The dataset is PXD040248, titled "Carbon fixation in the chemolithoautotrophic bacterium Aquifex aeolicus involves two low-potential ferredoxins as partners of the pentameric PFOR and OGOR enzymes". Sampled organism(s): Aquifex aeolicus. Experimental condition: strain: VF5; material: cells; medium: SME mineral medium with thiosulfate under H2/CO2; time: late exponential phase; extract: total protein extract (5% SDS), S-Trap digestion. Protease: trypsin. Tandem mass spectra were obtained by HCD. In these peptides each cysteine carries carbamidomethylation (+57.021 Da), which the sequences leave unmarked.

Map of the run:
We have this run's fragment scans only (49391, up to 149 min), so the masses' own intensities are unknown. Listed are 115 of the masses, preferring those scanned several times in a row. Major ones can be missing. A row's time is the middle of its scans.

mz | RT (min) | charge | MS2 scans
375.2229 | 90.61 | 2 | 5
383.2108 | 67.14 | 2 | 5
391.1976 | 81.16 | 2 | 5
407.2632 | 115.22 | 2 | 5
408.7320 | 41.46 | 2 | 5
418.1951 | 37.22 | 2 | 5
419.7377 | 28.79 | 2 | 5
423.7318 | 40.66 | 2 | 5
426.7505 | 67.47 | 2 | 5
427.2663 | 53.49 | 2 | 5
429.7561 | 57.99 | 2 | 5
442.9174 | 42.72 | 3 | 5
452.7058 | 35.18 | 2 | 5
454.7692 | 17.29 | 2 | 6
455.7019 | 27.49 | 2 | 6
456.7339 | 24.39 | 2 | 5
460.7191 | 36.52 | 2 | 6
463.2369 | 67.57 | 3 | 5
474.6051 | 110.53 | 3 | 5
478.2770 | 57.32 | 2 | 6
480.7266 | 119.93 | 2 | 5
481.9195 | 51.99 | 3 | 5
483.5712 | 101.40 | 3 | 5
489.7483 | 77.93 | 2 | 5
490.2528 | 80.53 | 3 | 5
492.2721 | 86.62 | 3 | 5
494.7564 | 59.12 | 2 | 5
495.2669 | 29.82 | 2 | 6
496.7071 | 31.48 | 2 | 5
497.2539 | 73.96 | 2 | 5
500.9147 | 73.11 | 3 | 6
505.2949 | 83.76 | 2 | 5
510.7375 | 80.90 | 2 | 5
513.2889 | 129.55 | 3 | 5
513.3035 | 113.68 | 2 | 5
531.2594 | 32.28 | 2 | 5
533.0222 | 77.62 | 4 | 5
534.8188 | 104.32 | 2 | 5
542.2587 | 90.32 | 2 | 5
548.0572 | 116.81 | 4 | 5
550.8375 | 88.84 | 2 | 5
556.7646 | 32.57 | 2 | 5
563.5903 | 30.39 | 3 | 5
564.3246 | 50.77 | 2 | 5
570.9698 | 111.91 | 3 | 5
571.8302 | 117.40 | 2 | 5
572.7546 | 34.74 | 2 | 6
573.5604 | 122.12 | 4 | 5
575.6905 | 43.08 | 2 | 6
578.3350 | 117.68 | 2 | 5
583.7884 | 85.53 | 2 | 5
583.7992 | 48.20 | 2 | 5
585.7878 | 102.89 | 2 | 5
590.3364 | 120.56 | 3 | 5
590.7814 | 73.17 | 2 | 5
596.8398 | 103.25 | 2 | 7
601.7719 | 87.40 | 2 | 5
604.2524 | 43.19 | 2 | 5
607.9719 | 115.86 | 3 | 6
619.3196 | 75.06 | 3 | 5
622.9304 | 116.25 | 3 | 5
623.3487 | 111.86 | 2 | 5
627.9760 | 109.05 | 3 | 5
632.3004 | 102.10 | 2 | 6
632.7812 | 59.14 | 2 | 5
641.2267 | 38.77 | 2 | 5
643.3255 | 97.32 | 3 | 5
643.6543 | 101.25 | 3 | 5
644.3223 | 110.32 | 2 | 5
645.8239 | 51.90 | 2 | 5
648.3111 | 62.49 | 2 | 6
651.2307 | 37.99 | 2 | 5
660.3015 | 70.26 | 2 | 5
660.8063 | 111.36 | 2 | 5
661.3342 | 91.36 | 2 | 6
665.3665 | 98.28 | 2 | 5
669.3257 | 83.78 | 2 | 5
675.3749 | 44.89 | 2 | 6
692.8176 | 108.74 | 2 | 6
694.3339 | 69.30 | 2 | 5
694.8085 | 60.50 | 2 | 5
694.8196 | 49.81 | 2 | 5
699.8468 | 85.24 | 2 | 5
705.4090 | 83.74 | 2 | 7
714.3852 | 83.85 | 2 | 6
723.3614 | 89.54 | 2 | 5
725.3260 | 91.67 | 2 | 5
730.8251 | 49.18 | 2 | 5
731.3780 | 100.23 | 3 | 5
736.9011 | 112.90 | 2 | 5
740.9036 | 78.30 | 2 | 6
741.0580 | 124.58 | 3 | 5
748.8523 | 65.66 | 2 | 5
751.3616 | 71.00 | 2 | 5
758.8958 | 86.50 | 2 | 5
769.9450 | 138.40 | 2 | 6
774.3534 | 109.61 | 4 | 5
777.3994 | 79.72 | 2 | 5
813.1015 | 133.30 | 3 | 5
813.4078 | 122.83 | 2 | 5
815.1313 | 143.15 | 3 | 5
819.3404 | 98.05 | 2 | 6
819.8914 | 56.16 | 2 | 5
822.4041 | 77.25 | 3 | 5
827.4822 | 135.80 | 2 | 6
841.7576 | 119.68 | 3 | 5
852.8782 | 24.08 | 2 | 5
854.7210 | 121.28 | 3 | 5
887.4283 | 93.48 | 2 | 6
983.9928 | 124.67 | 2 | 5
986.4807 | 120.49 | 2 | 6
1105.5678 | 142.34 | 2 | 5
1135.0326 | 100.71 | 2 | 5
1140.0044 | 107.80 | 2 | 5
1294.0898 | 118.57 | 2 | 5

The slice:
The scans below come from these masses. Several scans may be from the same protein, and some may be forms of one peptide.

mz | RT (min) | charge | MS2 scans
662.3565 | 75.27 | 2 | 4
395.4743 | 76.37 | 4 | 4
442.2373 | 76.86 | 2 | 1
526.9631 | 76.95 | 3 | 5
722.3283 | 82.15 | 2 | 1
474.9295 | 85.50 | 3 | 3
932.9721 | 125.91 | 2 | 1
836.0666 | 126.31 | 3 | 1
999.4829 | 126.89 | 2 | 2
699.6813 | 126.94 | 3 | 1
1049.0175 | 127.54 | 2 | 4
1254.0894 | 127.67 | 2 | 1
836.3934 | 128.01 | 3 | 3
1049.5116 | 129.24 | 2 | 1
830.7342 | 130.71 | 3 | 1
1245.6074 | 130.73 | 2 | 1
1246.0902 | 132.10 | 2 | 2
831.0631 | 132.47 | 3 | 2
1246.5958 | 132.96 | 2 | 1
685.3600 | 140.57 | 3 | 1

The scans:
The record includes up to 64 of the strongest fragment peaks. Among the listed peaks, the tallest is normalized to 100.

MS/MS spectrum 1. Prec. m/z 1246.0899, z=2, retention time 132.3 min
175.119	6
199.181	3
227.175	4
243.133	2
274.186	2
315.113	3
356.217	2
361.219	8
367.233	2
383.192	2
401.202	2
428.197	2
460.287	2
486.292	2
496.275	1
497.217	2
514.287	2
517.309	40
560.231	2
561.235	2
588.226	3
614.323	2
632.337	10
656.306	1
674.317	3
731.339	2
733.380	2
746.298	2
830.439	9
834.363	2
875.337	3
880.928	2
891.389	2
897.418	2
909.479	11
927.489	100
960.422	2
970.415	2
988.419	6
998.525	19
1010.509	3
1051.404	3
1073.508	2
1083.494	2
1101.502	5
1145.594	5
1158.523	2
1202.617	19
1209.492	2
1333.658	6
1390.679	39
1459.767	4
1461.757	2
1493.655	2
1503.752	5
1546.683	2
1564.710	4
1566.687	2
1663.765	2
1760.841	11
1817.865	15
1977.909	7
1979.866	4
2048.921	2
Plausible peptides: {"ILESACGPCIGMGFAPPTN(deam)GVSVR": 0.99}
From: Aconitate hydratase A (aco, O67656)
Peak labels:
175.119	6	y1
199.181	3	a2
227.175	4	b2
243.133	2	internal-LE
274.186	2	y2
315.113	3	internal-CGP
356.217	2	b3
361.219	8	y3
367.233	2	?
383.192	2	?
401.202	2	internal-LESA
428.197	2	internal-GPCI
460.287	2	y4
486.292	2	a5
496.275	1	b5-H2O
497.217	2	?
514.287	2	b5
517.309	40	y5
560.231	2	?
561.235	2	?
588.226	3	?
614.323	2	y6-H2O
632.337	10	y6
656.306	1	b6-H2O
674.317	3	b6
731.339	2	b7
733.380	2	y7
746.298	2	?
830.439	9	y8
834.363	2	?
875.337	3	?
880.928	2	y17 2+
891.389	2	?
897.418	2	?
909.479	11	y9-H2O
927.489	100	y9
960.422	2	a9
970.415	2	b9-H2O
988.419	6	b9
998.525	19	y10
1010.509	3	?
1051.404	3	?
1073.508	2	a10
1083.494	2	b10-H2O
1101.502	5	b10
1145.594	5	y11
1158.523	2	b11
1202.617	19	y12
1209.492	2	?
1333.658	6	y13
1390.679	39	y14
1459.767	4	?
1461.757	2	?
1493.655	2	b14
1503.752	5	y15
1546.683	2	b15-H2O
1564.710	4	b15
1566.687	2	?
1663.765	2	?
1760.841	11	y17
1817.865	15	y18
1977.909	7	y19
1979.866	4	?
2048.921	2	y20

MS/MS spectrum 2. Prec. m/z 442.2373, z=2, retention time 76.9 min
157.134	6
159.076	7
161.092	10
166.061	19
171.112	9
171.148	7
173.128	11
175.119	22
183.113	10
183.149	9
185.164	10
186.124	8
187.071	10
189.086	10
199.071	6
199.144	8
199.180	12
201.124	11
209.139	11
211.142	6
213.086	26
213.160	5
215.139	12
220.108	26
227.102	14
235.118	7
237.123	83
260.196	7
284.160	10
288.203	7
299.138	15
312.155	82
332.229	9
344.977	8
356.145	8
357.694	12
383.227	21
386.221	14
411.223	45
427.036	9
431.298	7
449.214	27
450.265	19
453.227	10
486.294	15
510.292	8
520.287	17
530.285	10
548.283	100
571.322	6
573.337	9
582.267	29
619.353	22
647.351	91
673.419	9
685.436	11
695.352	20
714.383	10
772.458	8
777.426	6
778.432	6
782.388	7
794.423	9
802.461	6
Plausible peptides: {"VHPDVVFA": 0.90}
From: Aconitate hydratase A (aco, O67656)
Peak labels:
157.134	6	?
159.076	7	?
161.092	10	?
166.061	19	?
171.112	9	?
171.148	7	?
173.128	11	?
175.119	22	?
183.113	10	?
183.149	9	?
185.164	10	?
186.124	8	?
187.071	10	?
189.086	10	?
199.071	6	?
199.144	8	?
199.180	12	?
201.124	11	?
209.139	11	a2
211.142	6	?
213.086	26	?
213.160	5	?
215.139	12	?
220.108	26	?
227.102	14	?
235.118	7	?
237.123	83	y2
260.196	7	?
284.160	10	?
288.203	7	?
299.138	15	?
312.155	82	internal-PDV
332.229	9	?
344.977	8	?
356.145	8	?
357.694	12	?
383.227	21	?
386.221	14	?
411.223	45	internal-PDVV
427.036	9	?
431.298	7	?
449.214	27	b4
450.265	19	?
453.227	10	?
486.294	15	?
510.292	8	?
520.287	17	a5
530.285	10	?
548.283	100	b5
571.322	6	?
573.337	9	?
582.267	29	?
619.353	22	a6
647.351	91	b6
673.419	9	?
685.436	11	?
695.352	20	?
714.383	10	?
772.458	8	?
777.426	6	?
778.432	6	?
782.388	7	?
794.423	9	b7
802.461	6	?

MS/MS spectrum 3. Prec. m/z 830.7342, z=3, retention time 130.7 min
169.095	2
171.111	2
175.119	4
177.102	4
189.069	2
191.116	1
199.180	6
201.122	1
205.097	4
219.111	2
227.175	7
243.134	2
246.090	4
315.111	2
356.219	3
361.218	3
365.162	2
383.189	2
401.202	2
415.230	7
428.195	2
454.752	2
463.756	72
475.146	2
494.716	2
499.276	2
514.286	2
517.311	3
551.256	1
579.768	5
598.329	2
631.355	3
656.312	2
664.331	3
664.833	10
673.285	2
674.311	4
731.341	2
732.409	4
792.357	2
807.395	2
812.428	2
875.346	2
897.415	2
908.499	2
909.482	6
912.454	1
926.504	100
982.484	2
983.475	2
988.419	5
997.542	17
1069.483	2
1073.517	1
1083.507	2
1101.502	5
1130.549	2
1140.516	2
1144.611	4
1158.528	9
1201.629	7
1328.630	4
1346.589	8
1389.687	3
Relative to scan 1, the neutral mass is about 0.98 Da lighter. Recurring here: scan 1's b6, b7, b9, b10, b11, y1, y3 and y5. Moved by the same mass: that scan's y6 to 631.355, y7 to 732.409, y9 to 926.504, y10 to 997.542, y11 to 1144.611.
Plausible peptides: {"ILESACGPCIGMGFAPPTNGVSVR": 0.99}
From: Aconitate hydratase A (aco, O67656)
Peak labels:
169.095	2	internal-AP
171.111	2	internal-IG
175.119	4	y1
177.102	4	internal-GF-CO
189.069	2	internal-GM
191.116	1	internal-FA-CO
199.180	6	a2
201.122	1	?
205.097	4	internal-GF
219.111	2	internal-FA
227.175	7	b2
243.134	2	internal-LE
246.090	4	internal-GMG
315.111	2	internal-CGP
356.219	3	b3
361.218	3	y3
365.162	2	?
383.189	2	?
401.202	2	internal-LESA
415.230	7	y8 2+
428.195	2	internal-GPCI
454.752	2	y9-H2O 2+
463.756	72	y9 2+
475.146	2	internal-CGPC
494.716	2	?
499.276	2	y10 2+
514.286	2	b5
517.311	3	y5
551.256	1	?
579.768	5	?
598.329	2	?
631.355	3	y6
656.312	2	b6-H2O
664.331	3	?
664.833	10	?
673.285	2	?
674.311	4	b6
731.341	2	b7
732.409	4	y7
792.357	2	?
807.395	2	?
812.428	2	y8-NH3
875.346	2	?
897.415	2	?
908.499	2	y9-H2O
909.482	6	y9-NH3
912.454	1	?
926.504	100	y9
982.484	2	?
983.475	2	?
988.419	5	b9
997.542	17	y10
1069.483	2	?
1073.517	1	a10
1083.507	2	b10-H2O
1101.502	5	b10
1130.549	2	?
1140.516	2	b11-H2O
1144.611	4	y11
1158.528	9	b11
1201.629	7	y12
1328.630	4	?
1346.589	8	b13
1389.687	3	y14

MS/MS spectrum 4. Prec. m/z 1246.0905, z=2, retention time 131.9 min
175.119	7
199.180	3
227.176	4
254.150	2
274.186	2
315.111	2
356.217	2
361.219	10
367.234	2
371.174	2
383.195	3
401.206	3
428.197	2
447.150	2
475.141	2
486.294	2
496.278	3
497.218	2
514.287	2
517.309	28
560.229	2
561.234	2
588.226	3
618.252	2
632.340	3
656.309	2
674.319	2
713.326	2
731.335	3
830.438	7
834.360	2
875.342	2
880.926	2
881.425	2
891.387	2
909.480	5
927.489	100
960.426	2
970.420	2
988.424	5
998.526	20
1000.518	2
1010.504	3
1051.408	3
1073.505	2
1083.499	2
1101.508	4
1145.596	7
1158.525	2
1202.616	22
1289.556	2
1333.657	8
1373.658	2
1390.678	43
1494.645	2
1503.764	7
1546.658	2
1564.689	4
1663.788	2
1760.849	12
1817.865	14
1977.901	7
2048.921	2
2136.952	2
Same precursor as scan 1 and at about the same time. Recurring here: scan 1's y13, y14, y15, y17, y17 2+, y18, y19 and y20.
Plausible peptides: {"ILESACGPCIGMGFAPPTN(deam)GVSVR": 0.99}
From: Aconitate hydratase A (aco, O67656)
Peak labels:
175.119	7	y1
199.180	3	a2
227.176	4	b2
254.150	2	?
274.186	2	y2
315.111	2	internal-CGP
356.217	2	b3
361.219	10	y3
367.234	2	?
371.174	2	internal-PCI
383.195	3	?
401.206	3	internal-LESA
428.197	2	internal-GPCI
447.150	2	?
475.141	2	internal-CGPC
486.294	2	a5
496.278	3	b5-H2O
497.218	2	?
514.287	2	b5
517.309	28	y5
560.229	2	?
561.234	2	?
588.226	3	?
618.252	2	?
632.340	3	y6
656.309	2	b6-H2O
674.319	2	b6
713.326	2	b7-H2O
731.335	3	b7
830.438	7	y8
834.360	2	?
875.342	2	?
880.926	2	y17 2+
881.425	2	y17 2+ M+1
891.387	2	?
909.480	5	y9-H2O
927.489	100	y9
960.426	2	a9
970.420	2	b9-H2O
988.424	5	b9
998.526	20	y10
1000.518	2	?
1010.504	3	?
1051.408	3	?
1073.505	2	a10
1083.499	2	b10-H2O
1101.508	4	b10
1145.596	7	y11
1158.525	2	b11
1202.616	22	y12
1289.556	2	b12
1333.657	8	y13
1373.658	2	y14-NH3
1390.678	43	y14
1494.645	2	?
1503.764	7	y15
1546.658	2	?
1564.689	4	b15
1663.788	2	y16
1760.849	12	y17
1817.865	14	y18
1977.901	7	y19
2048.921	2	y20
2136.952	2	?

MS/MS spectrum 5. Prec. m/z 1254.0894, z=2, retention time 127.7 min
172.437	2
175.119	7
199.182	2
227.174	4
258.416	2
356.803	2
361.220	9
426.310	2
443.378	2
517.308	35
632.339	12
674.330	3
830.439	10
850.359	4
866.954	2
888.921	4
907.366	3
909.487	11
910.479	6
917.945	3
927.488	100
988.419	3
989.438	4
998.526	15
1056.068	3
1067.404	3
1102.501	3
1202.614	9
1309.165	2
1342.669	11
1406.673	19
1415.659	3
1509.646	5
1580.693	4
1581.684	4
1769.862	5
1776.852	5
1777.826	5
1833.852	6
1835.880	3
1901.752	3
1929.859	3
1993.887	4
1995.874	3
Against scan 4, this peptide measures about 16.00 Da heavier. Recurring here: that scan's y1, y3, y5, y6, y8, y9, y10 and y12. Moved by the same mass, divided by the ion's charge: scan 4's b15 to 1580.693, y14 to 1406.673, y17 to 1776.852, y17 2+ to 888.921, y18 to 1833.852.
Plausible peptides: {"ILESACGPCIGM(ox)GFAPPTN(deam)GVSVR": 0.99}
From: Aconitate hydratase A (aco, O67656)
Peak labels:
172.437	2	?
175.119	7	y1
199.182	2	a2
227.174	4	b2
258.416	2	?
356.803	2	?
361.220	9	y3
426.310	2	?
443.378	2	?
517.308	35	y5
632.339	12	y6
674.330	3	?
830.439	10	y8
850.359	4	?
866.954	2	?
888.921	4	y17 2+
907.366	3	?
909.487	11	y9-H2O
910.479	6	?
917.945	3	?
927.488	100	y9
988.419	3	b9
989.438	4	?
998.526	15	y10
1056.068	3	?
1067.404	3	?
1102.501	3	?
1202.614	9	y12
1309.165	2	?
1342.669	11	y14-CH4SO
1406.673	19	y14
1415.659	3	?
1509.646	5	b14
1580.693	4	b15
1581.684	4	b15 M+1
1769.862	5	y18-CH4SO
1776.852	5	y17
1777.826	5	?
1833.852	6	y18
1835.880	3	?
1901.752	3	?
1929.859	3	?
1993.887	4	y19
1995.874	3	?

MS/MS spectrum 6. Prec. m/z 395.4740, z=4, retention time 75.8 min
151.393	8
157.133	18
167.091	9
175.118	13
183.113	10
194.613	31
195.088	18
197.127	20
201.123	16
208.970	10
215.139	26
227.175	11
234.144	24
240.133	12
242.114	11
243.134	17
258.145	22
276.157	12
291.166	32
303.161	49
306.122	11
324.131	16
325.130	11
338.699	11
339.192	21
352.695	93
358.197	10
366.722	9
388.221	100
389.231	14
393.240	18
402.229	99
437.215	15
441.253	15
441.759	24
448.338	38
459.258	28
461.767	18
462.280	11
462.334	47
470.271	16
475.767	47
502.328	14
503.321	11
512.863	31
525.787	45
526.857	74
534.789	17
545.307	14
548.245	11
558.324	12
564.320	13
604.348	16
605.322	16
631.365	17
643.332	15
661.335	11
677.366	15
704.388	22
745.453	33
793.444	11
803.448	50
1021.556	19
Plausible peptides: {"RVHPDVVFAVAPGSK": 0.99}
From: Aconitate hydratase A (aco, O67656)
Peak labels:
151.393	8	?
157.133	18	?
167.091	9	?
175.118	13	?
183.113	10	?
194.613	31	y4 2+
195.088	18	?
197.127	20	?
201.123	16	?
208.970	10	?
215.139	26	?
227.175	11	?
234.144	24	y2
240.133	12	?
242.114	11	internal-PGS
243.134	17	?
258.145	22	?
276.157	12	?
291.166	32	y3
303.161	49	b5 2+
306.122	11	?
324.131	16	?
325.130	11	?
338.699	11	?
339.192	21	?
352.695	93	b6 2+
358.197	10	?
366.722	9	?
388.221	100	y4
389.231	14	?
393.240	18	b3
402.229	99	b7 2+
437.215	15	?
441.253	15	y5-H2O
441.759	24	?
448.338	38	?
459.258	28	y5
461.767	18	?
462.280	11	?
462.334	47	?
470.271	16	?
475.767	47	b8 2+
502.328	14	?
503.321	11	?
512.863	31	?
525.787	45	?
526.857	74	?
534.789	17	?
545.307	14	y11 2+
548.245	11	?
558.324	12	y6
564.320	13	?
604.348	16	?
605.322	16	b5
631.365	17	?
643.332	15	?
661.335	11	?
677.366	15	?
704.388	22	b6
745.453	33	?
793.444	11	?
803.448	50	b7
1021.556	19	b9

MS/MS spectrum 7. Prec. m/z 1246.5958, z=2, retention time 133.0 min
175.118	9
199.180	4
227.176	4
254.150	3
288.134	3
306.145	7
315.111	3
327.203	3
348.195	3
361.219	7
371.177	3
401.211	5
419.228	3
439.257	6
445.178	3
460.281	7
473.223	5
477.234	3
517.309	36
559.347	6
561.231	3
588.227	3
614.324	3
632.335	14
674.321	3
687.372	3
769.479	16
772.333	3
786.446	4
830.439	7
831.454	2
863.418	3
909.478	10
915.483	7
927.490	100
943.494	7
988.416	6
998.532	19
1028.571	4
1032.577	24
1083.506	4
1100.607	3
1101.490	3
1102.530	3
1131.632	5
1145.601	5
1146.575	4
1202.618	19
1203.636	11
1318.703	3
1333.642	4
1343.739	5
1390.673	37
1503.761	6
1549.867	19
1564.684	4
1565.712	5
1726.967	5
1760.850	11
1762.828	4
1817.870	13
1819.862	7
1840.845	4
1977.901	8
Plausible peptides: {"ILESACGPCIGMGFAPPTN(deam)GVSVR isolated at M+1": 0.75}
From: Aconitate hydratase A (aco, O67656), if the peptide is right
Peak labels:
175.118	9	y1
199.180	4	a2
227.176	4	b2
254.150	3	?
288.134	3	?
306.145	7	?
315.111	3	internal-CGP
327.203	3	?
348.195	3	?
361.219	7	y3
371.177	3	internal-PCI
401.211	5	?
419.228	3	?
439.257	6	?
445.178	3	?
460.281	7	y4
473.223	5	?
477.234	3	?
517.309	36	y5
559.347	6	?
561.231	3	?
588.227	3	?
614.324	3	y6-H2O
632.335	14	y6
674.321	3	b6
687.372	3	?
769.479	16	?
772.333	3	?
786.446	4	?
830.439	7	y8
831.454	2	?
863.418	3	?
909.478	10	y9-H2O
915.483	7	?
927.490	100	y9
943.494	7	?
988.416	6	b9
998.532	19	y10
1028.571	4	?
1032.577	24	?
1083.506	4	b10-H2O
1100.607	3	?
1101.490	3	b10
1102.530	3	?
1131.632	5	?
1145.601	5	y11
1146.575	4	?
1202.618	19	y12
1203.636	11	?
1318.703	3	?
1333.642	4	y13
1343.739	5	?
1390.673	37	y14
1503.761	6	y15
1549.867	19	?
1564.684	4	b15
1565.712	5	?
1726.967	5	?
1760.850	11	y17
1762.828	4	?
1817.870	13	y18
1819.862	7	?
1840.845	4	?
1977.901	8	y19

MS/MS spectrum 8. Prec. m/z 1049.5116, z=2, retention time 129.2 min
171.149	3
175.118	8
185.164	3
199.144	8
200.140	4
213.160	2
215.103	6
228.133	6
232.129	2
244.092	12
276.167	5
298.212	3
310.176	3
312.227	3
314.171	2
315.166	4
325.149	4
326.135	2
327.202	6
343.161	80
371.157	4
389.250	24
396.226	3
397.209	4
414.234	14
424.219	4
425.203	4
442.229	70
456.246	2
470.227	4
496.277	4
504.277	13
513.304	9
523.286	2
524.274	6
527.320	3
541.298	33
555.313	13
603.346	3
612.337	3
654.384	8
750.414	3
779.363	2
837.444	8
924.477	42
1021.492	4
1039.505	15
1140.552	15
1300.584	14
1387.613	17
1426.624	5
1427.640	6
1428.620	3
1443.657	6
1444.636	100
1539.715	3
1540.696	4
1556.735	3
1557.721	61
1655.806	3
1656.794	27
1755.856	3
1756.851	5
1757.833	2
Plausible peptides: {"VDQVVIGSCTN(deam)SSFVDLTR": 0.99}
From: Aconitate hydratase A (aco, O67656)
Peak labels:
171.149	3	internal-VV-CO
175.118	8	y1
185.164	3	internal-VI-CO
199.144	8	internal-VV
200.140	4	internal-QV-CO
213.160	2	internal-VI
215.103	6	b2
228.133	6	internal-QV
232.129	2	?
244.092	12	internal-DQ
276.167	5	y2
298.212	3	?
310.176	3	?
312.227	3	internal-VVI
314.171	2	?
315.166	4	a3
325.149	4	b3-H2O
326.135	2	b3-NH3
327.202	6	internal-QVV
343.161	80	b3
371.157	4	?
389.250	24	y3
396.226	3	?
397.209	4	?
414.234	14	a4
424.219	4	b4-H2O
425.203	4	b4-NH3
442.229	70	b4
456.246	2	?
470.227	4	?
496.277	4	?
504.277	13	y4
513.304	9	a5
523.286	2	b5-H2O
524.274	6	b5-NH3
527.320	3	?
541.298	33	b5
555.313	13	?
603.346	3	y5
612.337	3	?
654.384	8	b6
750.414	3	y6
779.363	2	y14 2+
837.444	8	y7
924.477	42	y8
1021.492	4	y9-H2O
1039.505	15	y9
1140.552	15	y10
1300.584	14	y11
1387.613	17	y12
1426.624	5	y13-H2O
1427.640	6	y13-H2O M+1
1428.620	3	?
1443.657	6	?
1444.636	100	y13
1539.715	3	y14-H2O
1540.696	4	y14-NH3
1556.735	3	?
1557.721	61	y14
1655.806	3	?
1656.794	27	y15
1755.856	3	y16
1756.851	5	y16 M+1
1757.833	2	?

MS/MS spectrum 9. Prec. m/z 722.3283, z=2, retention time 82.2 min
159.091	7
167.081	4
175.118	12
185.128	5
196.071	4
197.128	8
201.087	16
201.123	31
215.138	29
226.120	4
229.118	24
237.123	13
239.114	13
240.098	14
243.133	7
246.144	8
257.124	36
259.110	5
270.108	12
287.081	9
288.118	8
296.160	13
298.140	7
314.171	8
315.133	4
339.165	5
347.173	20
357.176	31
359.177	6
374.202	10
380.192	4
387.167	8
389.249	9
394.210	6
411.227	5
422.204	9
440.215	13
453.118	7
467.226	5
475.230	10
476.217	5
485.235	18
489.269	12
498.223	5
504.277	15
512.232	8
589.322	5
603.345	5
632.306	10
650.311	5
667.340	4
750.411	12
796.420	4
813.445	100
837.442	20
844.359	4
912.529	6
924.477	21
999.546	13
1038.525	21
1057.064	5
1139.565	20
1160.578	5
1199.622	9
Against scan 8, the neutral mass is about 654.37 Da lighter. The peaks in common include scan 8's y1, y3, y4, y5, y6, y7 and y8.
Plausible peptides: {"GSCTNSSFVDLTR": 0.99}
From: Aconitate hydratase A (aco, O67656)
Peak labels:
159.091	7	?
167.081	4	?
175.118	12	y1
185.128	5	?
196.071	4	?
197.128	8	?
201.087	16	?
201.123	31	?
215.138	29	?
226.120	4	?
229.118	24	?
237.123	13	?
239.114	13	?
240.098	14	?
243.133	7	?
246.144	8	?
257.124	36	?
259.110	5	?
270.108	12	?
287.081	9	b3-H2O
288.118	8	?
296.160	13	?
298.140	7	?
314.171	8	?
315.133	4	?
339.165	5	?
347.173	20	?
357.176	31	?
359.177	6	?
374.202	10	?
380.192	4	?
387.167	8	?
389.249	9	y3
394.210	6	?
411.227	5	?
422.204	9	?
440.215	13	?
453.118	7	?
467.226	5	?
475.230	10	?
476.217	5	?
485.235	18	?
489.269	12	?
498.223	5	?
504.277	15	y4
512.232	8	?
589.322	5	?
603.345	5	y5
632.306	10	?
650.311	5	?
667.340	4	?
750.411	12	y6
796.420	4	?
813.445	100	?
837.442	20	y7
844.359	4	?
912.529	6	?
924.477	21	y8
999.546	13	?
1038.525	21	y9
1057.064	5	?
1139.565	20	y10
1160.578	5	?
1199.622	9	?

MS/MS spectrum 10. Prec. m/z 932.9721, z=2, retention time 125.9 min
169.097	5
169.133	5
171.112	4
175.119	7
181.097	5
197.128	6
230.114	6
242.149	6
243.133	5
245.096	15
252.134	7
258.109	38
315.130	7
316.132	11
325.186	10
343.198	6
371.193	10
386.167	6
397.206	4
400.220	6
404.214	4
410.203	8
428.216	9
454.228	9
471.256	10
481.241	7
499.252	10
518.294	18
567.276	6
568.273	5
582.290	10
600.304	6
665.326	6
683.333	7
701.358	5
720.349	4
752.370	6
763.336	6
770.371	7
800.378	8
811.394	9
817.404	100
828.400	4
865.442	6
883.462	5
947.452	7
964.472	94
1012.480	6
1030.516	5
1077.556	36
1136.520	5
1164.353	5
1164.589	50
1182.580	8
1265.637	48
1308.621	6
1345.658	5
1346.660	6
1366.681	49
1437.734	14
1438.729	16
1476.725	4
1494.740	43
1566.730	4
Plausible peptides: {"GAELGATTSIFPSDEITR": 0.99}
From: Aconitate hydratase A (aco, O67656)
Peak labels:
169.097	5	?
169.133	5	?
171.112	4	internal-LG
175.119	7	y1
181.097	5	?
197.128	6	?
230.114	6	a3
242.149	6	internal-LGA
243.133	5	internal-EL
245.096	15	?
252.134	7	?
258.109	38	b3
315.130	7	?
316.132	11	?
325.186	10	?
343.198	6	a4
371.193	10	b4
386.167	6	?
397.206	4	?
400.220	6	a5
404.214	4	?
410.203	8	b5-H2O
428.216	9	b5
454.228	9	?
471.256	10	a6
481.241	7	b6-H2O
499.252	10	b6
518.294	18	y4
567.276	6	?
568.273	5	?
582.290	10	b7-H2O
600.304	6	b7
665.326	6	?
683.333	7	b8-H2O
701.358	5	?
720.349	4	y6
752.370	6	?
763.336	6	?
770.371	7	b9-H2O
800.378	8	y7-NH3
811.394	9	?
817.404	100	y7
828.400	4	?
865.442	6	?
883.462	5	b10-H2O
947.452	7	y8-NH3
964.472	94	y8
1012.480	6	?
1030.516	5	b11-H2O
1077.556	36	y9
1136.520	5	?
1164.353	5	?
1164.589	50	y10
1182.580	8	?
1265.637	48	y11
1308.621	6	?
1345.658	5	?
1346.660	6	?
1366.681	49	y12
1437.734	14	y13
1438.729	16	y13 M+1
1476.725	4	y14-H2O
1494.740	43	y14
1566.730	4	?

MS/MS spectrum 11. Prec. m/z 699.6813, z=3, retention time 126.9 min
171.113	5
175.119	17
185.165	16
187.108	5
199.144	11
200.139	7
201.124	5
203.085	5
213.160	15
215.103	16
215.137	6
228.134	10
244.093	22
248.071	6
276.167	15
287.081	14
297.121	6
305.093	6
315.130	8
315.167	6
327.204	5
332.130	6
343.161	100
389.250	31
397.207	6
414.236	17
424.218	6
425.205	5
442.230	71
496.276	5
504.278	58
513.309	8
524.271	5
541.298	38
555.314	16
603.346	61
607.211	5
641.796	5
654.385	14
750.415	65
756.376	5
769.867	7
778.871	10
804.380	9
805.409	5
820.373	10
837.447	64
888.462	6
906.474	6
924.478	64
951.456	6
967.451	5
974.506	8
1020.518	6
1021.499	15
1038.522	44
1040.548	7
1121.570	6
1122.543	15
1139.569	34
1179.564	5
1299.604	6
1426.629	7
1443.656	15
Against scan 8, this peptide measures about 0.99 Da lighter. Shared peaks include that scan's y1, y2, y3, y4, y5, y6, y7 and y8. Moved by the same mass, divided by the ion's charge: scan 8's y9 to 1038.522, y10 to 1139.569, y11 to 1299.604, y13 to 1443.656, y14 2+ to 778.871.
Plausible peptides: {"VDQVVIGSCTNSSFVDLTR": 0.99}
From: Aconitate hydratase A (aco, O67656)
Peak labels:
171.113	5	internal-IG
175.119	17	y1
185.165	16	internal-VI-CO
187.108	5	a2
199.144	11	internal-VV
200.139	7	internal-QV-CO
201.124	5	?
203.085	5	?
213.160	15	internal-VI
215.103	16	b2
215.137	6	internal-LT
228.134	10	internal-QV
244.093	22	internal-DQ
248.071	6	internal-SC
276.167	15	y2
287.081	14	internal-GSC-H2O
297.121	6	?
305.093	6	internal-GSC
315.130	8	?
315.167	6	a3
327.204	5	internal-QVV
332.130	6	?
343.161	100	b3
389.250	31	y3
397.207	6	?
414.236	17	a4
424.218	6	b4-H2O
425.205	5	b4-NH3
442.230	71	b4
496.276	5	?
504.278	58	y4
513.309	8	?
524.271	5	b5-NH3
541.298	38	b5
555.314	16	?
603.346	61	y5
607.211	5	?
641.796	5	y11-NH3 2+
654.385	14	b6
750.415	65	y6
756.376	5	?
769.867	7	y14-H2O 2+
778.871	10	y14 2+
804.380	9	?
805.409	5	?
820.373	10	?
837.447	64	y7
888.462	6	?
906.474	6	y8-H2O
924.478	64	y8
951.456	6	?
967.451	5	?
974.506	8	?
1020.518	6	y9-H2O
1021.499	15	y9-NH3
1038.522	44	y9
1040.548	7	?
1121.570	6	?
1122.543	15	y10-NH3
1139.569	34	y10
1179.564	5	?
1299.604	6	y11
1426.629	7	y13-NH3
1443.656	15	y13

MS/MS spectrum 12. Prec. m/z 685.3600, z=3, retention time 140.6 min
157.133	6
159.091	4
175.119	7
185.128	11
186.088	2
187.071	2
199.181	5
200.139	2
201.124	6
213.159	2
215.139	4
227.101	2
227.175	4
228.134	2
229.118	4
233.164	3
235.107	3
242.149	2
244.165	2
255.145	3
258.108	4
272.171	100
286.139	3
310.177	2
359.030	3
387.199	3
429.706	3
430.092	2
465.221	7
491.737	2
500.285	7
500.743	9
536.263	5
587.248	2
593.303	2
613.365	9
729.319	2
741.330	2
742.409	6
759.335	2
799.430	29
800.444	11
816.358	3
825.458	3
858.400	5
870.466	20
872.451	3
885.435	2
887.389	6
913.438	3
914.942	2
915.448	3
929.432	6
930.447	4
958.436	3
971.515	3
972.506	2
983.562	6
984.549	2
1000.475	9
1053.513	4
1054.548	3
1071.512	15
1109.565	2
Plausible peptides: {"LASPETCVAAAIAGEIIDPR": 0.99}
From: Aconitate hydratase A (aco, O67656)
Peak labels:
157.133	6	a2
159.091	4	?
175.119	7	y1
185.128	11	b2
186.088	2	?
187.071	2	internal-GE
199.181	5	internal-II-CO
200.139	2	?
201.124	6	internal-ID-CO
213.159	2	?
215.139	4	?
227.101	2	internal-PE
227.175	4	internal-II
228.134	2	?
229.118	4	internal-ID
233.164	3	?
235.107	3	?
242.149	2	internal-VAA
244.165	2	a3
255.145	3	y2-NH3
258.108	4	internal-AGE
272.171	100	y2
286.139	3	?
310.177	2	?
359.030	3	?
387.199	3	y3
429.706	3	?
430.092	2	?
465.221	7	?
491.737	2	?
500.285	7	y4
500.743	9	?
536.263	5	?
587.248	2	internal-PETCV
593.303	2	?
613.365	9	y5
729.319	2	?
741.330	2	b7-H2O
742.409	6	y6
759.335	2	b7
799.430	29	y7
800.444	11	?
816.358	3	?
825.458	3	?
858.400	5	b8
870.466	20	y8
872.451	3	?
885.435	2	?
887.389	6	?
913.438	3	?
914.942	2	?
915.448	3	?
929.432	6	b9
930.447	4	?
958.436	3	?
971.515	3	?
972.506	2	?
983.562	6	y9
984.549	2	?
1000.475	9	b10
1053.513	4	b11-H2O
1054.548	3	?
1071.512	15	b11
1109.565	2	?

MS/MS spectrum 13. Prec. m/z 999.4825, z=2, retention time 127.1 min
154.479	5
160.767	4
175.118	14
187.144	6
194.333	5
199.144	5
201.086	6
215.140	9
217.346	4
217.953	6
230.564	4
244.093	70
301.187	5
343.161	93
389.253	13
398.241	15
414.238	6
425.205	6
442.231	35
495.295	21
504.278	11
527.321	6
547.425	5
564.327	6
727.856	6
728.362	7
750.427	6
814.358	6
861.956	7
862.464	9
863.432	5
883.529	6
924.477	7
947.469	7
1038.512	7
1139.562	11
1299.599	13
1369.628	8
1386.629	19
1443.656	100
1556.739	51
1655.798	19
Compared with scan 11, the neutral mass is about 99.07 Da lighter. Shared peaks include scan 11's y1, y3, y4, y8, y9, y10, y11 and y13. Moved by the same mass: scan 11's b3 to 244.093 (b2 here), b4 to 343.161 (b3 here), b5 to 442.231 (b4 here).
Plausible peptides: {"DQVVIGSCTNSSFVDLTR": 0.99}
From: Aconitate hydratase A (aco, O67656)
Peak labels:
154.479	5	?
160.767	4	?
175.118	14	y1
187.144	6	internal-LT-CO
194.333	5	?
199.144	5	internal-VV
201.086	6	?
215.140	9	internal-LT
217.346	4	?
217.953	6	?
230.564	4	?
244.093	70	b2
301.187	5	?
343.161	93	b3
389.253	13	y3
398.241	15	?
414.238	6	?
425.205	6	b4-NH3
442.231	35	b4
495.295	21	?
504.278	11	y4
527.321	6	?
547.425	5	?
564.327	6	?
727.856	6	?
728.362	7	?
750.427	6	?
814.358	6	?
861.956	7	?
862.464	9	?
863.432	5	?
883.529	6	?
924.477	7	y8
947.469	7	?
1038.512	7	y9
1139.562	11	y10
1299.599	13	y11
1369.628	8	?
1386.629	19	y12
1443.656	100	y13
1556.739	51	y14
1655.798	19	y15

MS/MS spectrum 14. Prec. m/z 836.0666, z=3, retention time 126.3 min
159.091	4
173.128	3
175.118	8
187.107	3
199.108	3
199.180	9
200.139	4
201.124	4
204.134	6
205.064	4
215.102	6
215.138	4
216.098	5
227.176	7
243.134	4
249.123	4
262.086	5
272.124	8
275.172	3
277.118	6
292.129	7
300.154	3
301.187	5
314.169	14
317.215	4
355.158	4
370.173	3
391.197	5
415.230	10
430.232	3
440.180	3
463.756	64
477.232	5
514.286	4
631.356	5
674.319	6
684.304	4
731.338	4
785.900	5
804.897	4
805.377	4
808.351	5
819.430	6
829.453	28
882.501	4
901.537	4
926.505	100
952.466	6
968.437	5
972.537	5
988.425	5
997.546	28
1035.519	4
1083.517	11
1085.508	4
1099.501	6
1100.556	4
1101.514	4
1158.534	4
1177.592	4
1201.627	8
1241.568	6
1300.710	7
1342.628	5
Compared with scan 5, the neutral mass is about 0.99 Da lighter. Recurring here: that scan's b2, b9 and y1. Shifted by that mass: that scan's y6 to 631.356, y8 to 829.453, y9 to 926.505, y10 to 997.546, y12 to 1201.627.
Plausible peptides: {"ILESACGPCIGM(ox)GFAPPTNGVSVR": 0.99}
From: Aconitate hydratase A (aco, O67656)
Peak labels:
159.091	4	?
173.128	3	?
175.118	8	y1
187.107	3	internal-VS
199.108	3	internal-PT
199.180	9	a2
200.139	4	?
201.124	4	?
204.134	6	?
205.064	4	internal-GM(ox)
215.102	6	?
215.138	4	internal-LE-CO
216.098	5	internal-TN
227.176	7	b2
243.134	4	internal-LE
249.123	4	?
262.086	5	internal-GM(ox)G
272.124	8	?
275.172	3	?
277.118	6	?
292.129	7	?
300.154	3	?
301.187	5	?
314.169	14	?
317.215	4	?
355.158	4	?
370.173	3	internal-PTNG
391.197	5	?
415.230	10	y8 2+
430.232	3	?
440.180	3	?
463.756	64	y9 2+
477.232	5	?
514.286	4	b5
631.356	5	y6
674.319	6	b6
684.304	4	?
731.338	4	b7
785.900	5	?
804.897	4	?
805.377	4	?
808.351	5	?
819.430	6	?
829.453	28	y8
882.501	4	?
901.537	4	?
926.505	100	y9
952.466	6	?
968.437	5	?
972.537	5	?
988.425	5	b9
997.546	28	y10
1035.519	4	?
1083.517	11	?
1085.508	4	?
1099.501	6	?
1100.556	4	?
1101.514	4	b10
1158.534	4	b11
1177.592	4	?
1201.627	8	y12
1241.568	6	b12-CH4SO
1300.710	7	?
1342.628	5	?

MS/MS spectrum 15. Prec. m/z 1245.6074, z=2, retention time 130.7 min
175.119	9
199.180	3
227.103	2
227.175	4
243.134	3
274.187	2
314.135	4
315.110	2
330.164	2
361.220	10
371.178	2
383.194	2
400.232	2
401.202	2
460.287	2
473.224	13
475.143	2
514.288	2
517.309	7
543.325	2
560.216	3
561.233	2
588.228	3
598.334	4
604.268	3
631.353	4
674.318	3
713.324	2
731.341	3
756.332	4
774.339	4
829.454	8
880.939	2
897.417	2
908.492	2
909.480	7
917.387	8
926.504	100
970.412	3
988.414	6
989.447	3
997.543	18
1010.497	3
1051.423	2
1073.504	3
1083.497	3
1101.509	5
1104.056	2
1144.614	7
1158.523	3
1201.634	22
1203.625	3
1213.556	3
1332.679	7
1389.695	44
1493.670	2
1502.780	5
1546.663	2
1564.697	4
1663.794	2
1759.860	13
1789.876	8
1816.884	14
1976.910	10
Same neutral mass as scan 3, in a different charge state and at about the same time. Recurring here: that scan's y3, y5, y6, y9, y10, y11, y12 and y14.
Plausible peptides: {"ILESACGPCIGMGFAPPTNGVSVR": 0.90}
From: Aconitate hydratase A (aco, O67656)
Peak labels:
175.119	9	y1
199.180	3	a2
227.103	2	?
227.175	4	b2
243.134	3	internal-LE
274.187	2	y2
314.135	4	?
315.110	2	internal-CGP
330.164	2	internal-LES
361.220	10	y3
371.178	2	internal-PCI
383.194	2	?
400.232	2	?
401.202	2	internal-LESA
460.287	2	y4
473.224	13	?
475.143	2	internal-CGPC
514.288	2	b5
517.309	7	y5
543.325	2	?
560.216	3	?
561.233	2	?
588.228	3	?
598.334	4	?
604.268	3	?
631.353	4	y6
674.318	3	b6
713.324	2	b7-H2O
731.341	3	b7
756.332	4	?
774.339	4	?
829.454	8	y8
880.939	2	?
897.417	2	?
908.492	2	y9-H2O
909.480	7	y9-NH3
917.387	8	?
926.504	100	y9
970.412	3	b9-H2O
988.414	6	b9
989.447	3	?
997.543	18	y10
1010.497	3	?
1051.423	2	?
1073.504	3	?
1083.497	3	b10-H2O
1101.509	5	b10
1104.056	2	?
1144.614	7	y11
1158.523	3	b11
1201.634	22	y12
1203.625	3	?
1213.556	3	?
1332.679	7	y13
1389.695	44	y14
1493.670	2	b14
1502.780	5	y15
1546.663	2	?
1564.697	4	b15
1663.794	2	?
1759.860	13	y17
1789.876	8	?
1816.884	14	y18
1976.910	10	y19

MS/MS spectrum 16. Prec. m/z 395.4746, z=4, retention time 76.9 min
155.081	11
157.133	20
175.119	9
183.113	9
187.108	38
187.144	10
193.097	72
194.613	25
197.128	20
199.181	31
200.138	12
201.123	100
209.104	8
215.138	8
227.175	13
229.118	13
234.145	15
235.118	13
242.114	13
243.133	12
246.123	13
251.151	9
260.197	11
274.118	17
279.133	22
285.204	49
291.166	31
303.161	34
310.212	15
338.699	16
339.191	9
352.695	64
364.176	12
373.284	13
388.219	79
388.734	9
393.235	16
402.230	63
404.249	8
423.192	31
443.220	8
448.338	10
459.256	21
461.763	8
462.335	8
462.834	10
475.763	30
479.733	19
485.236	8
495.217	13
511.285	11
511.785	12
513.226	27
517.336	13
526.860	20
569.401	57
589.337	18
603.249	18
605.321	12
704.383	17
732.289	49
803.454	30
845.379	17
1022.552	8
The same precursor as scan 6. The peaks in common include that scan's b7, b7 2+, b8 2+, y2, y3, y4, y4 2+ and y5.
Plausible peptides: {"RVHPDVVFAVAPGSK": 0.99}
From: Aconitate hydratase A (aco, O67656)
Peak labels:
155.081	11	?
157.133	20	?
175.119	9	?
183.113	9	?
187.108	38	?
187.144	10	?
193.097	72	?
194.613	25	y4 2+
197.128	20	?
199.181	31	?
200.138	12	?
201.123	100	?
209.104	8	?
215.138	8	?
227.175	13	?
229.118	13	?
234.145	15	y2
235.118	13	?
242.114	13	internal-PGS
243.133	12	?
246.123	13	?
251.151	9	?
260.197	11	?
274.118	17	?
279.133	22	?
285.204	49	?
291.166	31	y3
303.161	34	b5 2+
310.212	15	?
338.699	16	?
339.191	9	?
352.695	64	b6 2+
364.176	12	?
373.284	13	?
388.219	79	y4
388.734	9	?
393.235	16	b3
402.230	63	b7 2+
404.249	8	?
423.192	31	?
443.220	8	?
448.338	10	?
459.256	21	y5
461.763	8	?
462.335	8	?
462.834	10	?
475.763	30	b8 2+
479.733	19	?
485.236	8	?
495.217	13	?
511.285	11	b9 2+
511.785	12	b9 2+ M+1
513.226	27	?
517.336	13	?
526.860	20	?
569.401	57	?
589.337	18	?
603.249	18	?
605.321	12	b5
704.383	17	b6
732.289	49	?
803.454	30	b7
845.379	17	?
1022.552	8	?

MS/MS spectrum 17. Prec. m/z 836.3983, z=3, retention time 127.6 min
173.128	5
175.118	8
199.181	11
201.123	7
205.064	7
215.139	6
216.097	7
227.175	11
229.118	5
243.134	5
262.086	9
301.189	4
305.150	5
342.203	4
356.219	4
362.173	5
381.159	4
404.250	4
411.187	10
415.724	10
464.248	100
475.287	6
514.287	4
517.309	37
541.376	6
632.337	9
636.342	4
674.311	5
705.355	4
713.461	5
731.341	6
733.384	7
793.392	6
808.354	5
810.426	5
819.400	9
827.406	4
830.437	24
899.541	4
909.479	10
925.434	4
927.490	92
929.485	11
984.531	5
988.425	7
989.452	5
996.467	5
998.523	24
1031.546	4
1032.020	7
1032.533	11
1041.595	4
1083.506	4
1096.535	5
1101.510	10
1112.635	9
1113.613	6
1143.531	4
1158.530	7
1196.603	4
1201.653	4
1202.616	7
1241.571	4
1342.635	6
Same neutral mass as scan 5, in a different charge state and at about the same time. Shared peaks include that scan's b9, y1, y5, y6, y8, y9, y10 and y12.
Plausible peptides: {"ILESACGPCIGM(ox)GFAPPTN(deam)GVSVR": 0.99}
From: Aconitate hydratase A (aco, O67656)
Peak labels:
173.128	5	?
175.118	8	y1
199.181	11	a2
201.123	7	?
205.064	7	internal-GM(ox)
215.139	6	internal-LE-CO
216.097	7	?
227.175	11	b2
229.118	5	?
243.134	5	internal-LE
262.086	9	internal-GM(ox)G
301.189	4	?
305.150	5	?
342.203	4	?
356.219	4	b3
362.173	5	?
381.159	4	?
404.250	4	?
411.187	10	internal-PPTN(deam)
415.724	10	y8 2+
464.248	100	y9 2+
475.287	6	?
514.287	4	b5
517.309	37	y5
541.376	6	?
632.337	9	y6
636.342	4	?
674.311	5	b6
705.355	4	?
713.461	5	?
731.341	6	b7
733.384	7	y7
793.392	6	?
808.354	5	?
810.426	5	?
819.400	9	?
827.406	4	?
830.437	24	y8
899.541	4	?
909.479	10	y9-H2O
925.434	4	?
927.490	92	y9
929.485	11	?
984.531	5	?
988.425	7	b9
989.452	5	?
996.467	5	?
998.523	24	y10
1031.546	4	?
1032.020	7	?
1032.533	11	?
1041.595	4	?
1083.506	4	b10-H2O
1096.535	5	?
1101.510	10	b10
1112.635	9	?
1113.613	6	?
1143.531	4	?
1158.530	7	b11
1196.603	4	?
1201.653	4	?
1202.616	7	y12
1241.571	4	b12-CH4SO
1342.635	6	?

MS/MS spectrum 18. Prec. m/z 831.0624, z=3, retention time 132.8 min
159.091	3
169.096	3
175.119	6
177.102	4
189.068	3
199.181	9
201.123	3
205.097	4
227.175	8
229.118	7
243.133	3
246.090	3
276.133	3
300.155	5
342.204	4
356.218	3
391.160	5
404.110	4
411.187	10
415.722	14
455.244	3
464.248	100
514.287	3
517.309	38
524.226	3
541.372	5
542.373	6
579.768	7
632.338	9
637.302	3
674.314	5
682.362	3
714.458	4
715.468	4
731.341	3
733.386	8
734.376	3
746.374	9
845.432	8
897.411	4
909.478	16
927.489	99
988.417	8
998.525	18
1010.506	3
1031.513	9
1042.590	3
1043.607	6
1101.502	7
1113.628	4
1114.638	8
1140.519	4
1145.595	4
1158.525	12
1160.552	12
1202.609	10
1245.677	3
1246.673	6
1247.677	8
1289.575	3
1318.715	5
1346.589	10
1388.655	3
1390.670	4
Same neutral mass as scan 1, in a different charge state. The peaks in common include that scan's y5, y6, y7, y9, y10, y11, y12 and y14.
Plausible peptides: {"ILESACGPCIGMGFAPPTN(deam)GVSVR": 0.99}
From: Aconitate hydratase A (aco, O67656)
Peak labels:
159.091	3	?
169.096	3	internal-AP
175.119	6	y1
177.102	4	internal-GF-CO
189.068	3	internal-GM
199.181	9	a2
201.123	3	?
205.097	4	internal-GF
227.175	8	b2
229.118	7	?
243.133	3	internal-LE
246.090	3	internal-GMG
276.133	3	internal-GFA
300.155	5	?
342.204	4	?
356.218	3	b3
391.160	5	?
404.110	4	?
411.187	10	internal-PPTN(deam)
415.722	14	y8 2+
455.244	3	y9-H2O 2+
464.248	100	y9 2+
514.287	3	b5
517.309	38	y5
524.226	3	?
541.372	5	?
542.373	6	?
579.768	7	?
632.338	9	y6
637.302	3	?
674.314	5	b6
682.362	3	?
714.458	4	?
715.468	4	?
731.341	3	b7
733.386	8	y7
734.376	3	?
746.374	9	?
845.432	8	?
897.411	4	?
909.478	16	y9-H2O
927.489	99	y9
988.417	8	b9
998.525	18	y10
1010.506	3	?
1031.513	9	?
1042.590	3	?
1043.607	6	?
1101.502	7	b10
1113.628	4	?
1114.638	8	?
1140.519	4	b11-H2O
1145.595	4	y11
1158.525	12	b11
1160.552	12	?
1202.609	10	y12
1245.677	3	?
1246.673	6	?
1247.677	8	?
1289.575	3	b12
1318.715	5	?
1346.589	10	b13
1388.655	3	?
1390.670	4	y14

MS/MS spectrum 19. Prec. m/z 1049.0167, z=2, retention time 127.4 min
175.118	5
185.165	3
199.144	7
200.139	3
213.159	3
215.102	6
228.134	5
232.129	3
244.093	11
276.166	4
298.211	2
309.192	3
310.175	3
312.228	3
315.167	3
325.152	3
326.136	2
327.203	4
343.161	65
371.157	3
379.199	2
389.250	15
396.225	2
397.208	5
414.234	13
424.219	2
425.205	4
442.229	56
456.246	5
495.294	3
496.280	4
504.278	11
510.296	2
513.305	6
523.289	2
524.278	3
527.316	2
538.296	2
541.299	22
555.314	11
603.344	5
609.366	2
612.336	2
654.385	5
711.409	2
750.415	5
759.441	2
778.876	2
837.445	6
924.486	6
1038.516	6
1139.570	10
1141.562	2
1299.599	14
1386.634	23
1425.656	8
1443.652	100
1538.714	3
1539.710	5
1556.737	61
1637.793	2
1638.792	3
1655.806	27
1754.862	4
Same neutral mass as scan 11, at another charge and at about the same time. The peaks in common include that scan's y6, y7, y8, y9, y10, y11, y13 and y14 2+.
Plausible peptides: {"VDQVVIGSCTNSSFVDLTR": 0.99}
From: Aconitate hydratase A (aco, O67656)
Peak labels:
175.118	5	y1
185.165	3	internal-VI-CO
199.144	7	internal-VV
200.139	3	internal-QV-CO
213.159	3	internal-VI
215.102	6	b2
228.134	5	internal-QV
232.129	3	?
244.093	11	internal-DQ
276.166	4	y2
298.211	2	?
309.192	3	?
310.175	3	?
312.228	3	internal-VVI
315.167	3	a3
325.152	3	b3-H2O
326.136	2	b3-NH3
327.203	4	internal-QVV
343.161	65	b3
371.157	3	?
379.199	2	?
389.250	15	y3
396.225	2	?
397.208	5	?
414.234	13	a4
424.219	2	b4-H2O
425.205	4	b4-NH3
442.229	56	b4
456.246	5	?
495.294	3	?
496.280	4	?
504.278	11	y4
510.296	2	?
513.305	6	a5
523.289	2	b5-H2O
524.278	3	?
527.316	2	?
538.296	2	?
541.299	22	b5
555.314	11	?
603.344	5	y5
609.366	2	?
612.336	2	?
654.385	5	b6
711.409	2	b7
750.415	5	y6
759.441	2	?
778.876	2	y14 2+
837.445	6	y7
924.486	6	y8
1038.516	6	y9
1139.570	10	y10
1141.562	2	?
1299.599	14	y11
1386.634	23	y12
1425.656	8	y13-H2O
1443.652	100	y13
1538.714	3	y14-H2O
1539.710	5	y14-NH3
1556.737	61	y14
1637.793	2	y15-H2O
1638.792	3	y15-NH3
1655.806	27	y15
1754.862	4	y16

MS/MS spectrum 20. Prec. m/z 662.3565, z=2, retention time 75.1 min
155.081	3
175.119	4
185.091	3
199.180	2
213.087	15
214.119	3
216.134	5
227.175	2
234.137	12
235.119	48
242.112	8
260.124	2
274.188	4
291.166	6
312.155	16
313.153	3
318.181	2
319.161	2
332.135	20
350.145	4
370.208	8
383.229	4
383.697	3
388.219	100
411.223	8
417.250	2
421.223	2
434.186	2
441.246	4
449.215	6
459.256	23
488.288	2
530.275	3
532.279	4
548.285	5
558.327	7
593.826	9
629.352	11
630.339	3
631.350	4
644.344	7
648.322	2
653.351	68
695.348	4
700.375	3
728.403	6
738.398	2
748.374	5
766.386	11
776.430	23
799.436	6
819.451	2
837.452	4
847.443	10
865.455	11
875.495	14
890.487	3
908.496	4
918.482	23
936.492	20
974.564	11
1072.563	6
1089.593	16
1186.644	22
Relative to scan 6, this peptide measures about 255.17 Da lighter. Shared peaks include that scan's y3, y4, y5 and y6. Shifted by that mass: that scan's b5 to 350.145 (b3 here), b6 to 449.215 (b4 here), b7 to 548.285 (b5 here), b9 to 766.386 (b7 here).
Plausible peptides: {"HPDVVFAVAPGSK": 0.99}
From: Aconitate hydratase A (aco, O67656)
Peak labels:
155.081	3	internal-PG
175.119	4	?
185.091	3	internal-PD-CO
199.180	2	?
213.087	15	internal-PD
214.119	3	?
216.134	5	y2-H2O
227.175	2	?
234.137	12	?
235.119	48	b2
242.112	8	internal-PGS
260.124	2	?
274.188	4	?
291.166	6	y3
312.155	16	internal-PDV
313.153	3	?
318.181	2	internal-VFA
319.161	2	?
332.135	20	b3-H2O
350.145	4	b3
370.208	8	y4-H2O
383.229	4	?
383.697	3	b7 2+
388.219	100	y4
411.223	8	internal-PDVV
417.250	2	internal-VVFA
421.223	2	?
434.186	2	?
441.246	4	y5-H2O
449.215	6	b4
459.256	23	y5
488.288	2	?
530.275	3	b5-H2O
532.279	4	?
548.285	5	b5
558.327	7	y6
593.826	9	y12 2+
629.352	11	?
630.339	3	?
631.350	4	?
644.344	7	?
648.322	2	?
653.351	68	prec-H2O 2+
695.348	4	b6
700.375	3	?
728.403	6	?
738.398	2	?
748.374	5	b7-H2O
766.386	11	b7
776.430	23	y8
799.436	6	?
819.451	2	?
837.452	4	?
847.443	10	b8-H2O
865.455	11	b8
875.495	14	y9
890.487	3	?
908.496	4	a9
918.482	23	b9-H2O
936.492	20	b9
974.564	11	y10
1072.563	6	b11-H2O
1089.593	16	y11
1186.644	22	y12

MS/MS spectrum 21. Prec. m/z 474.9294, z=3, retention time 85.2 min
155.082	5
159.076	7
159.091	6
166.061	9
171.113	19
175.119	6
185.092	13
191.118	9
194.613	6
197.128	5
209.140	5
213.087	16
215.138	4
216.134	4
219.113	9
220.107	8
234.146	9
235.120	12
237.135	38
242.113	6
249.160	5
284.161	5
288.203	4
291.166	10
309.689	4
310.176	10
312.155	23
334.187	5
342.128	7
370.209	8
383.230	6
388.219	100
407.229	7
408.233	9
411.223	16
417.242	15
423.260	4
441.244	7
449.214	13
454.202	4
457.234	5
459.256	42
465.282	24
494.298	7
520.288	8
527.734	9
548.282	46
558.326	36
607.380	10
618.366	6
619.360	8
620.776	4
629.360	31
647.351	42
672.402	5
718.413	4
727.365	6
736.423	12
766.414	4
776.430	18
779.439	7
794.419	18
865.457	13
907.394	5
Relative to scan 20, the neutral mass is about 99.07 Da heavier. Shared peaks include scan 20's y3, y4, y5, y6 and y8. Shifted by that mass: scan 20's b2 to 334.187 (b3 here), b3 to 449.214 (b4 here), b4 to 548.282 (b5 here), b5 to 647.351 (b6 here), b6 to 794.419 (b7 here).
Plausible peptides: {"VHPDVVFAVAPGSK": 0.99}
From: Aconitate hydratase A (aco, O67656)
Peak labels:
155.082	5	internal-PG
159.076	7	?
159.091	6	?
166.061	9	?
171.113	19	internal-AV
175.119	6	?
185.092	13	internal-PD-CO
191.118	9	internal-FA-CO
194.613	6	y4 2+
197.128	5	?
209.140	5	a2
213.087	16	internal-PD
215.138	4	?
216.134	4	y2-H2O
219.113	9	internal-FA
220.107	8	?
234.146	9	y2
235.120	12	internal-HP
237.135	38	b2
242.113	6	internal-PGS
249.160	5	?
284.161	5	?
288.203	4	?
291.166	10	y3
309.689	4	?
310.176	10	?
312.155	23	internal-PDV
334.187	5	b3
342.128	7	?
370.209	8	y4-H2O
383.230	6	?
388.219	100	y4
407.229	7	?
408.233	9	?
411.223	16	internal-PDVV
417.242	15	?
423.260	4	?
441.244	7	y5-H2O
449.214	13	b4
454.202	4	?
457.234	5	?
459.256	42	y5
465.282	24	?
494.298	7	?
520.288	8	a5
527.734	9	?
548.282	46	b5
558.326	36	y6
607.380	10	?
618.366	6	?
619.360	8	a6
620.776	4	?
629.360	31	y7
647.351	42	b6
672.402	5	?
718.413	4	?
727.365	6	?
736.423	12	?
766.414	4	?
776.430	18	y8
779.439	7	?
794.419	18	b7
865.457	13	b8
907.394	5	?

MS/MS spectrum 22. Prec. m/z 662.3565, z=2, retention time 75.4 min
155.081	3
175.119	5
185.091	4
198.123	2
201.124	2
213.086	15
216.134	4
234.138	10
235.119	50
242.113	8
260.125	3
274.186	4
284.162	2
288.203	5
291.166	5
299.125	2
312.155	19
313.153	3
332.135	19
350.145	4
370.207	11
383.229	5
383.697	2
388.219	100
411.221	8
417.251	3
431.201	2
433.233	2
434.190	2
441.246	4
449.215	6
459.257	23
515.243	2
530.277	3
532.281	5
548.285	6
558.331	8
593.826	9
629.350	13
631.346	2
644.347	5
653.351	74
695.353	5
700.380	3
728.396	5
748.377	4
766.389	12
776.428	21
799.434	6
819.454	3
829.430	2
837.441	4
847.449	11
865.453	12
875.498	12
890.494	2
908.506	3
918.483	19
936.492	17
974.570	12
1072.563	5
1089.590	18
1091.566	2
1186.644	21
The same precursor as scan 20 and at about the same time. Recurring here: scan 20's y5, y6, y8, y9, y10, y11, y12 and y12 2+.
Plausible peptides: {"HPDVVFAVAPGSK": 0.99}
From: Aconitate hydratase A (aco, O67656)
Peak labels:
155.081	3	internal-PG
175.119	5	?
185.091	4	internal-PD-CO
198.123	2	?
201.124	2	?
213.086	15	internal-PD
216.134	4	y2-H2O
234.138	10	?
235.119	50	b2
242.113	8	internal-PGS
260.125	3	?
274.186	4	?
284.162	2	?
288.203	5	?
291.166	5	y3
299.125	2	?
312.155	19	internal-PDV
313.153	3	internal-APGS
332.135	19	b3-H2O
350.145	4	b3
370.207	11	y4-H2O
383.229	5	?
383.697	2	b7 2+
388.219	100	y4
411.221	8	internal-PDVV
417.251	3	internal-VVFA
431.201	2	b4-H2O
433.233	2	b8 2+
434.190	2	?
441.246	4	y5-H2O
449.215	6	b4
459.257	23	y5
515.243	2	?
530.277	3	b5-H2O
532.281	5	?
548.285	6	b5
558.331	8	y6
593.826	9	y12 2+
629.350	13	?
631.346	2	?
644.347	5	?
653.351	74	prec-H2O 2+
695.353	5	b6
700.380	3	?
728.396	5	?
748.377	4	b7-H2O
766.389	12	b7
776.428	21	y8
799.434	6	?
819.454	3	?
829.430	2	?
837.441	4	?
847.449	11	b8-H2O
865.453	12	b8
875.498	12	y9
890.494	2	?
908.506	3	?
918.483	19	b9-H2O
936.492	17	b9
974.570	12	y10
1072.563	5	b11-H2O
1089.590	18	y11
1091.566	2	?
1186.644	21	y12

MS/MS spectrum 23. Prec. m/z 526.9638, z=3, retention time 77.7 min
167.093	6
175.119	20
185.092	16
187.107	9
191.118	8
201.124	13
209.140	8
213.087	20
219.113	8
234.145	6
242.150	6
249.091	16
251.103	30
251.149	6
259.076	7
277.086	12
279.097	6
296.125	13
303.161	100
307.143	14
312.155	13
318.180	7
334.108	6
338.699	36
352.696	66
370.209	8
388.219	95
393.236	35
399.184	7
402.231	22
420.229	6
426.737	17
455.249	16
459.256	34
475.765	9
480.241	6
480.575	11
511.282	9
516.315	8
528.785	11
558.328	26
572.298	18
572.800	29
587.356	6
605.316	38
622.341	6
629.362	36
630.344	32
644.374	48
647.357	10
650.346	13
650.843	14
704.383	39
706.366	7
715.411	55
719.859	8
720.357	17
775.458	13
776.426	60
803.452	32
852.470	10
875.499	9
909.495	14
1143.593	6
The same neutral mass as scan 16, in a different charge state. Shared peaks include that scan's b6 2+, b7, b7 2+, b8 2+, b9 2+, y2, y4 and y5.
Plausible peptides: {"RVHPDVVFAVAPGSK": 0.99}
From: Aconitate hydratase A (aco, O67656)
Peak labels:
167.093	6	?
175.119	20	?
185.092	16	internal-PD-CO
187.107	9	?
191.118	8	internal-FA-CO
201.124	13	?
209.140	8	?
213.087	20	internal-PD
219.113	8	internal-FA
234.145	6	y2
242.150	6	internal-AVA
249.091	16	?
251.103	30	?
251.149	6	?
259.076	7	?
277.086	12	?
279.097	6	?
296.125	13	?
303.161	100	b5 2+
307.143	14	?
312.155	13	internal-PDV
318.180	7	internal-VFA
334.108	6	?
338.699	36	?
352.696	66	b6 2+
370.209	8	y4-H2O
388.219	95	y4
393.236	35	b3
399.184	7	?
402.231	22	b7 2+
420.229	6	?
426.737	17	?
455.249	16	?
459.256	34	y5
475.765	9	b8 2+
480.241	6	?
480.575	11	?
511.282	9	b9 2+
516.315	8	?
528.785	11	?
558.328	26	y6
572.298	18	?
572.800	29	?
587.356	6	?
605.316	38	b5
622.341	6	?
629.362	36	y7
630.344	32	?
644.374	48	?
647.357	10	?
650.346	13	?
650.843	14	?
704.383	39	b6
706.366	7	?
715.411	55	?
719.859	8	?
720.357	17	?
775.458	13	a7
776.426	60	y8
803.452	32	b7
852.470	10	?
875.499	9	y9
909.495	14	?
1143.593	6	?
Probable second peptide in the scan: M(ox)EGVSFGHAGAIVER/3 at m/z 525.92, with y1 175.119, b2 277.086, b3 334.108, y4 516.315, y6 644.374, y7 715.411, y8 852.470, y9 909.495, y11 1143.593

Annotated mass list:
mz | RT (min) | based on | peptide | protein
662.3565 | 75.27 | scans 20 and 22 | HPDVVFAVAPGSK | aco
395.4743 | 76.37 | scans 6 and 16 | RVHPDVVFAVAPGSK | aco
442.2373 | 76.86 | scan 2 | VHPDVVFA | aco
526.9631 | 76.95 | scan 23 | RVHPDVVFAVAPGSK | aco
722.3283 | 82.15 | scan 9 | GSCTNSSFVDLTR | aco
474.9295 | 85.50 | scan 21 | VHPDVVFAVAPGSK | aco
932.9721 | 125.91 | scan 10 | GAELGATTSIFPSDEITR | aco
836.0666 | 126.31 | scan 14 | ILESACGPCIGM(ox)GFAPPTNGVSVR | aco
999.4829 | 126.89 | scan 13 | DQVVIGSCTNSSFVDLTR | aco
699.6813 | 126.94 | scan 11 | VDQVVIGSCTNSSFVDLTR | aco
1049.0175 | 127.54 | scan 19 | VDQVVIGSCTNSSFVDLTR | aco
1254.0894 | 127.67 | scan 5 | ILESACGPCIGM(ox)GFAPPTN(deam)GVSVR | aco
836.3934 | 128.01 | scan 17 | ILESACGPCIGM(ox)GFAPPTN(deam)GVSVR | aco
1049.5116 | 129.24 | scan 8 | VDQVVIGSCTN(deam)SSFVDLTR | aco
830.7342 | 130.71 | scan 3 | ILESACGPCIGMGFAPPTNGVSVR | aco
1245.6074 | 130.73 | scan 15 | ILESACGPCIGMGFAPPTNGVSVR | aco
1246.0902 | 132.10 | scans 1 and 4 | ILESACGPCIGMGFAPPTN(deam)GVSVR | aco
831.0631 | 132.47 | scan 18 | ILESACGPCIGMGFAPPTN(deam)GVSVR | aco
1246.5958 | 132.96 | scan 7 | ILESACGPCIGMGFAPPTN(deam)GVSVR isolated at M+1 (uncertain) | aco, if the peptide is right
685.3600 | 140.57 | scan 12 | LASPETCVAAAIAGEIIDPR | aco

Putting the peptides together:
- Scans 1, 2, 3, 4, 5, 6, 8, 9, 10, 11, 12, 13, 14, 15, 16, 17, 18, 19, 20, 21, 22 and 23: 10 peptides of Aconitate hydratase A (aco, O67656). These scans cover residues 215-232, 290-308, 317-331, 353-376 and 395-414 of its 659 residues. Scan 7 may belong here too.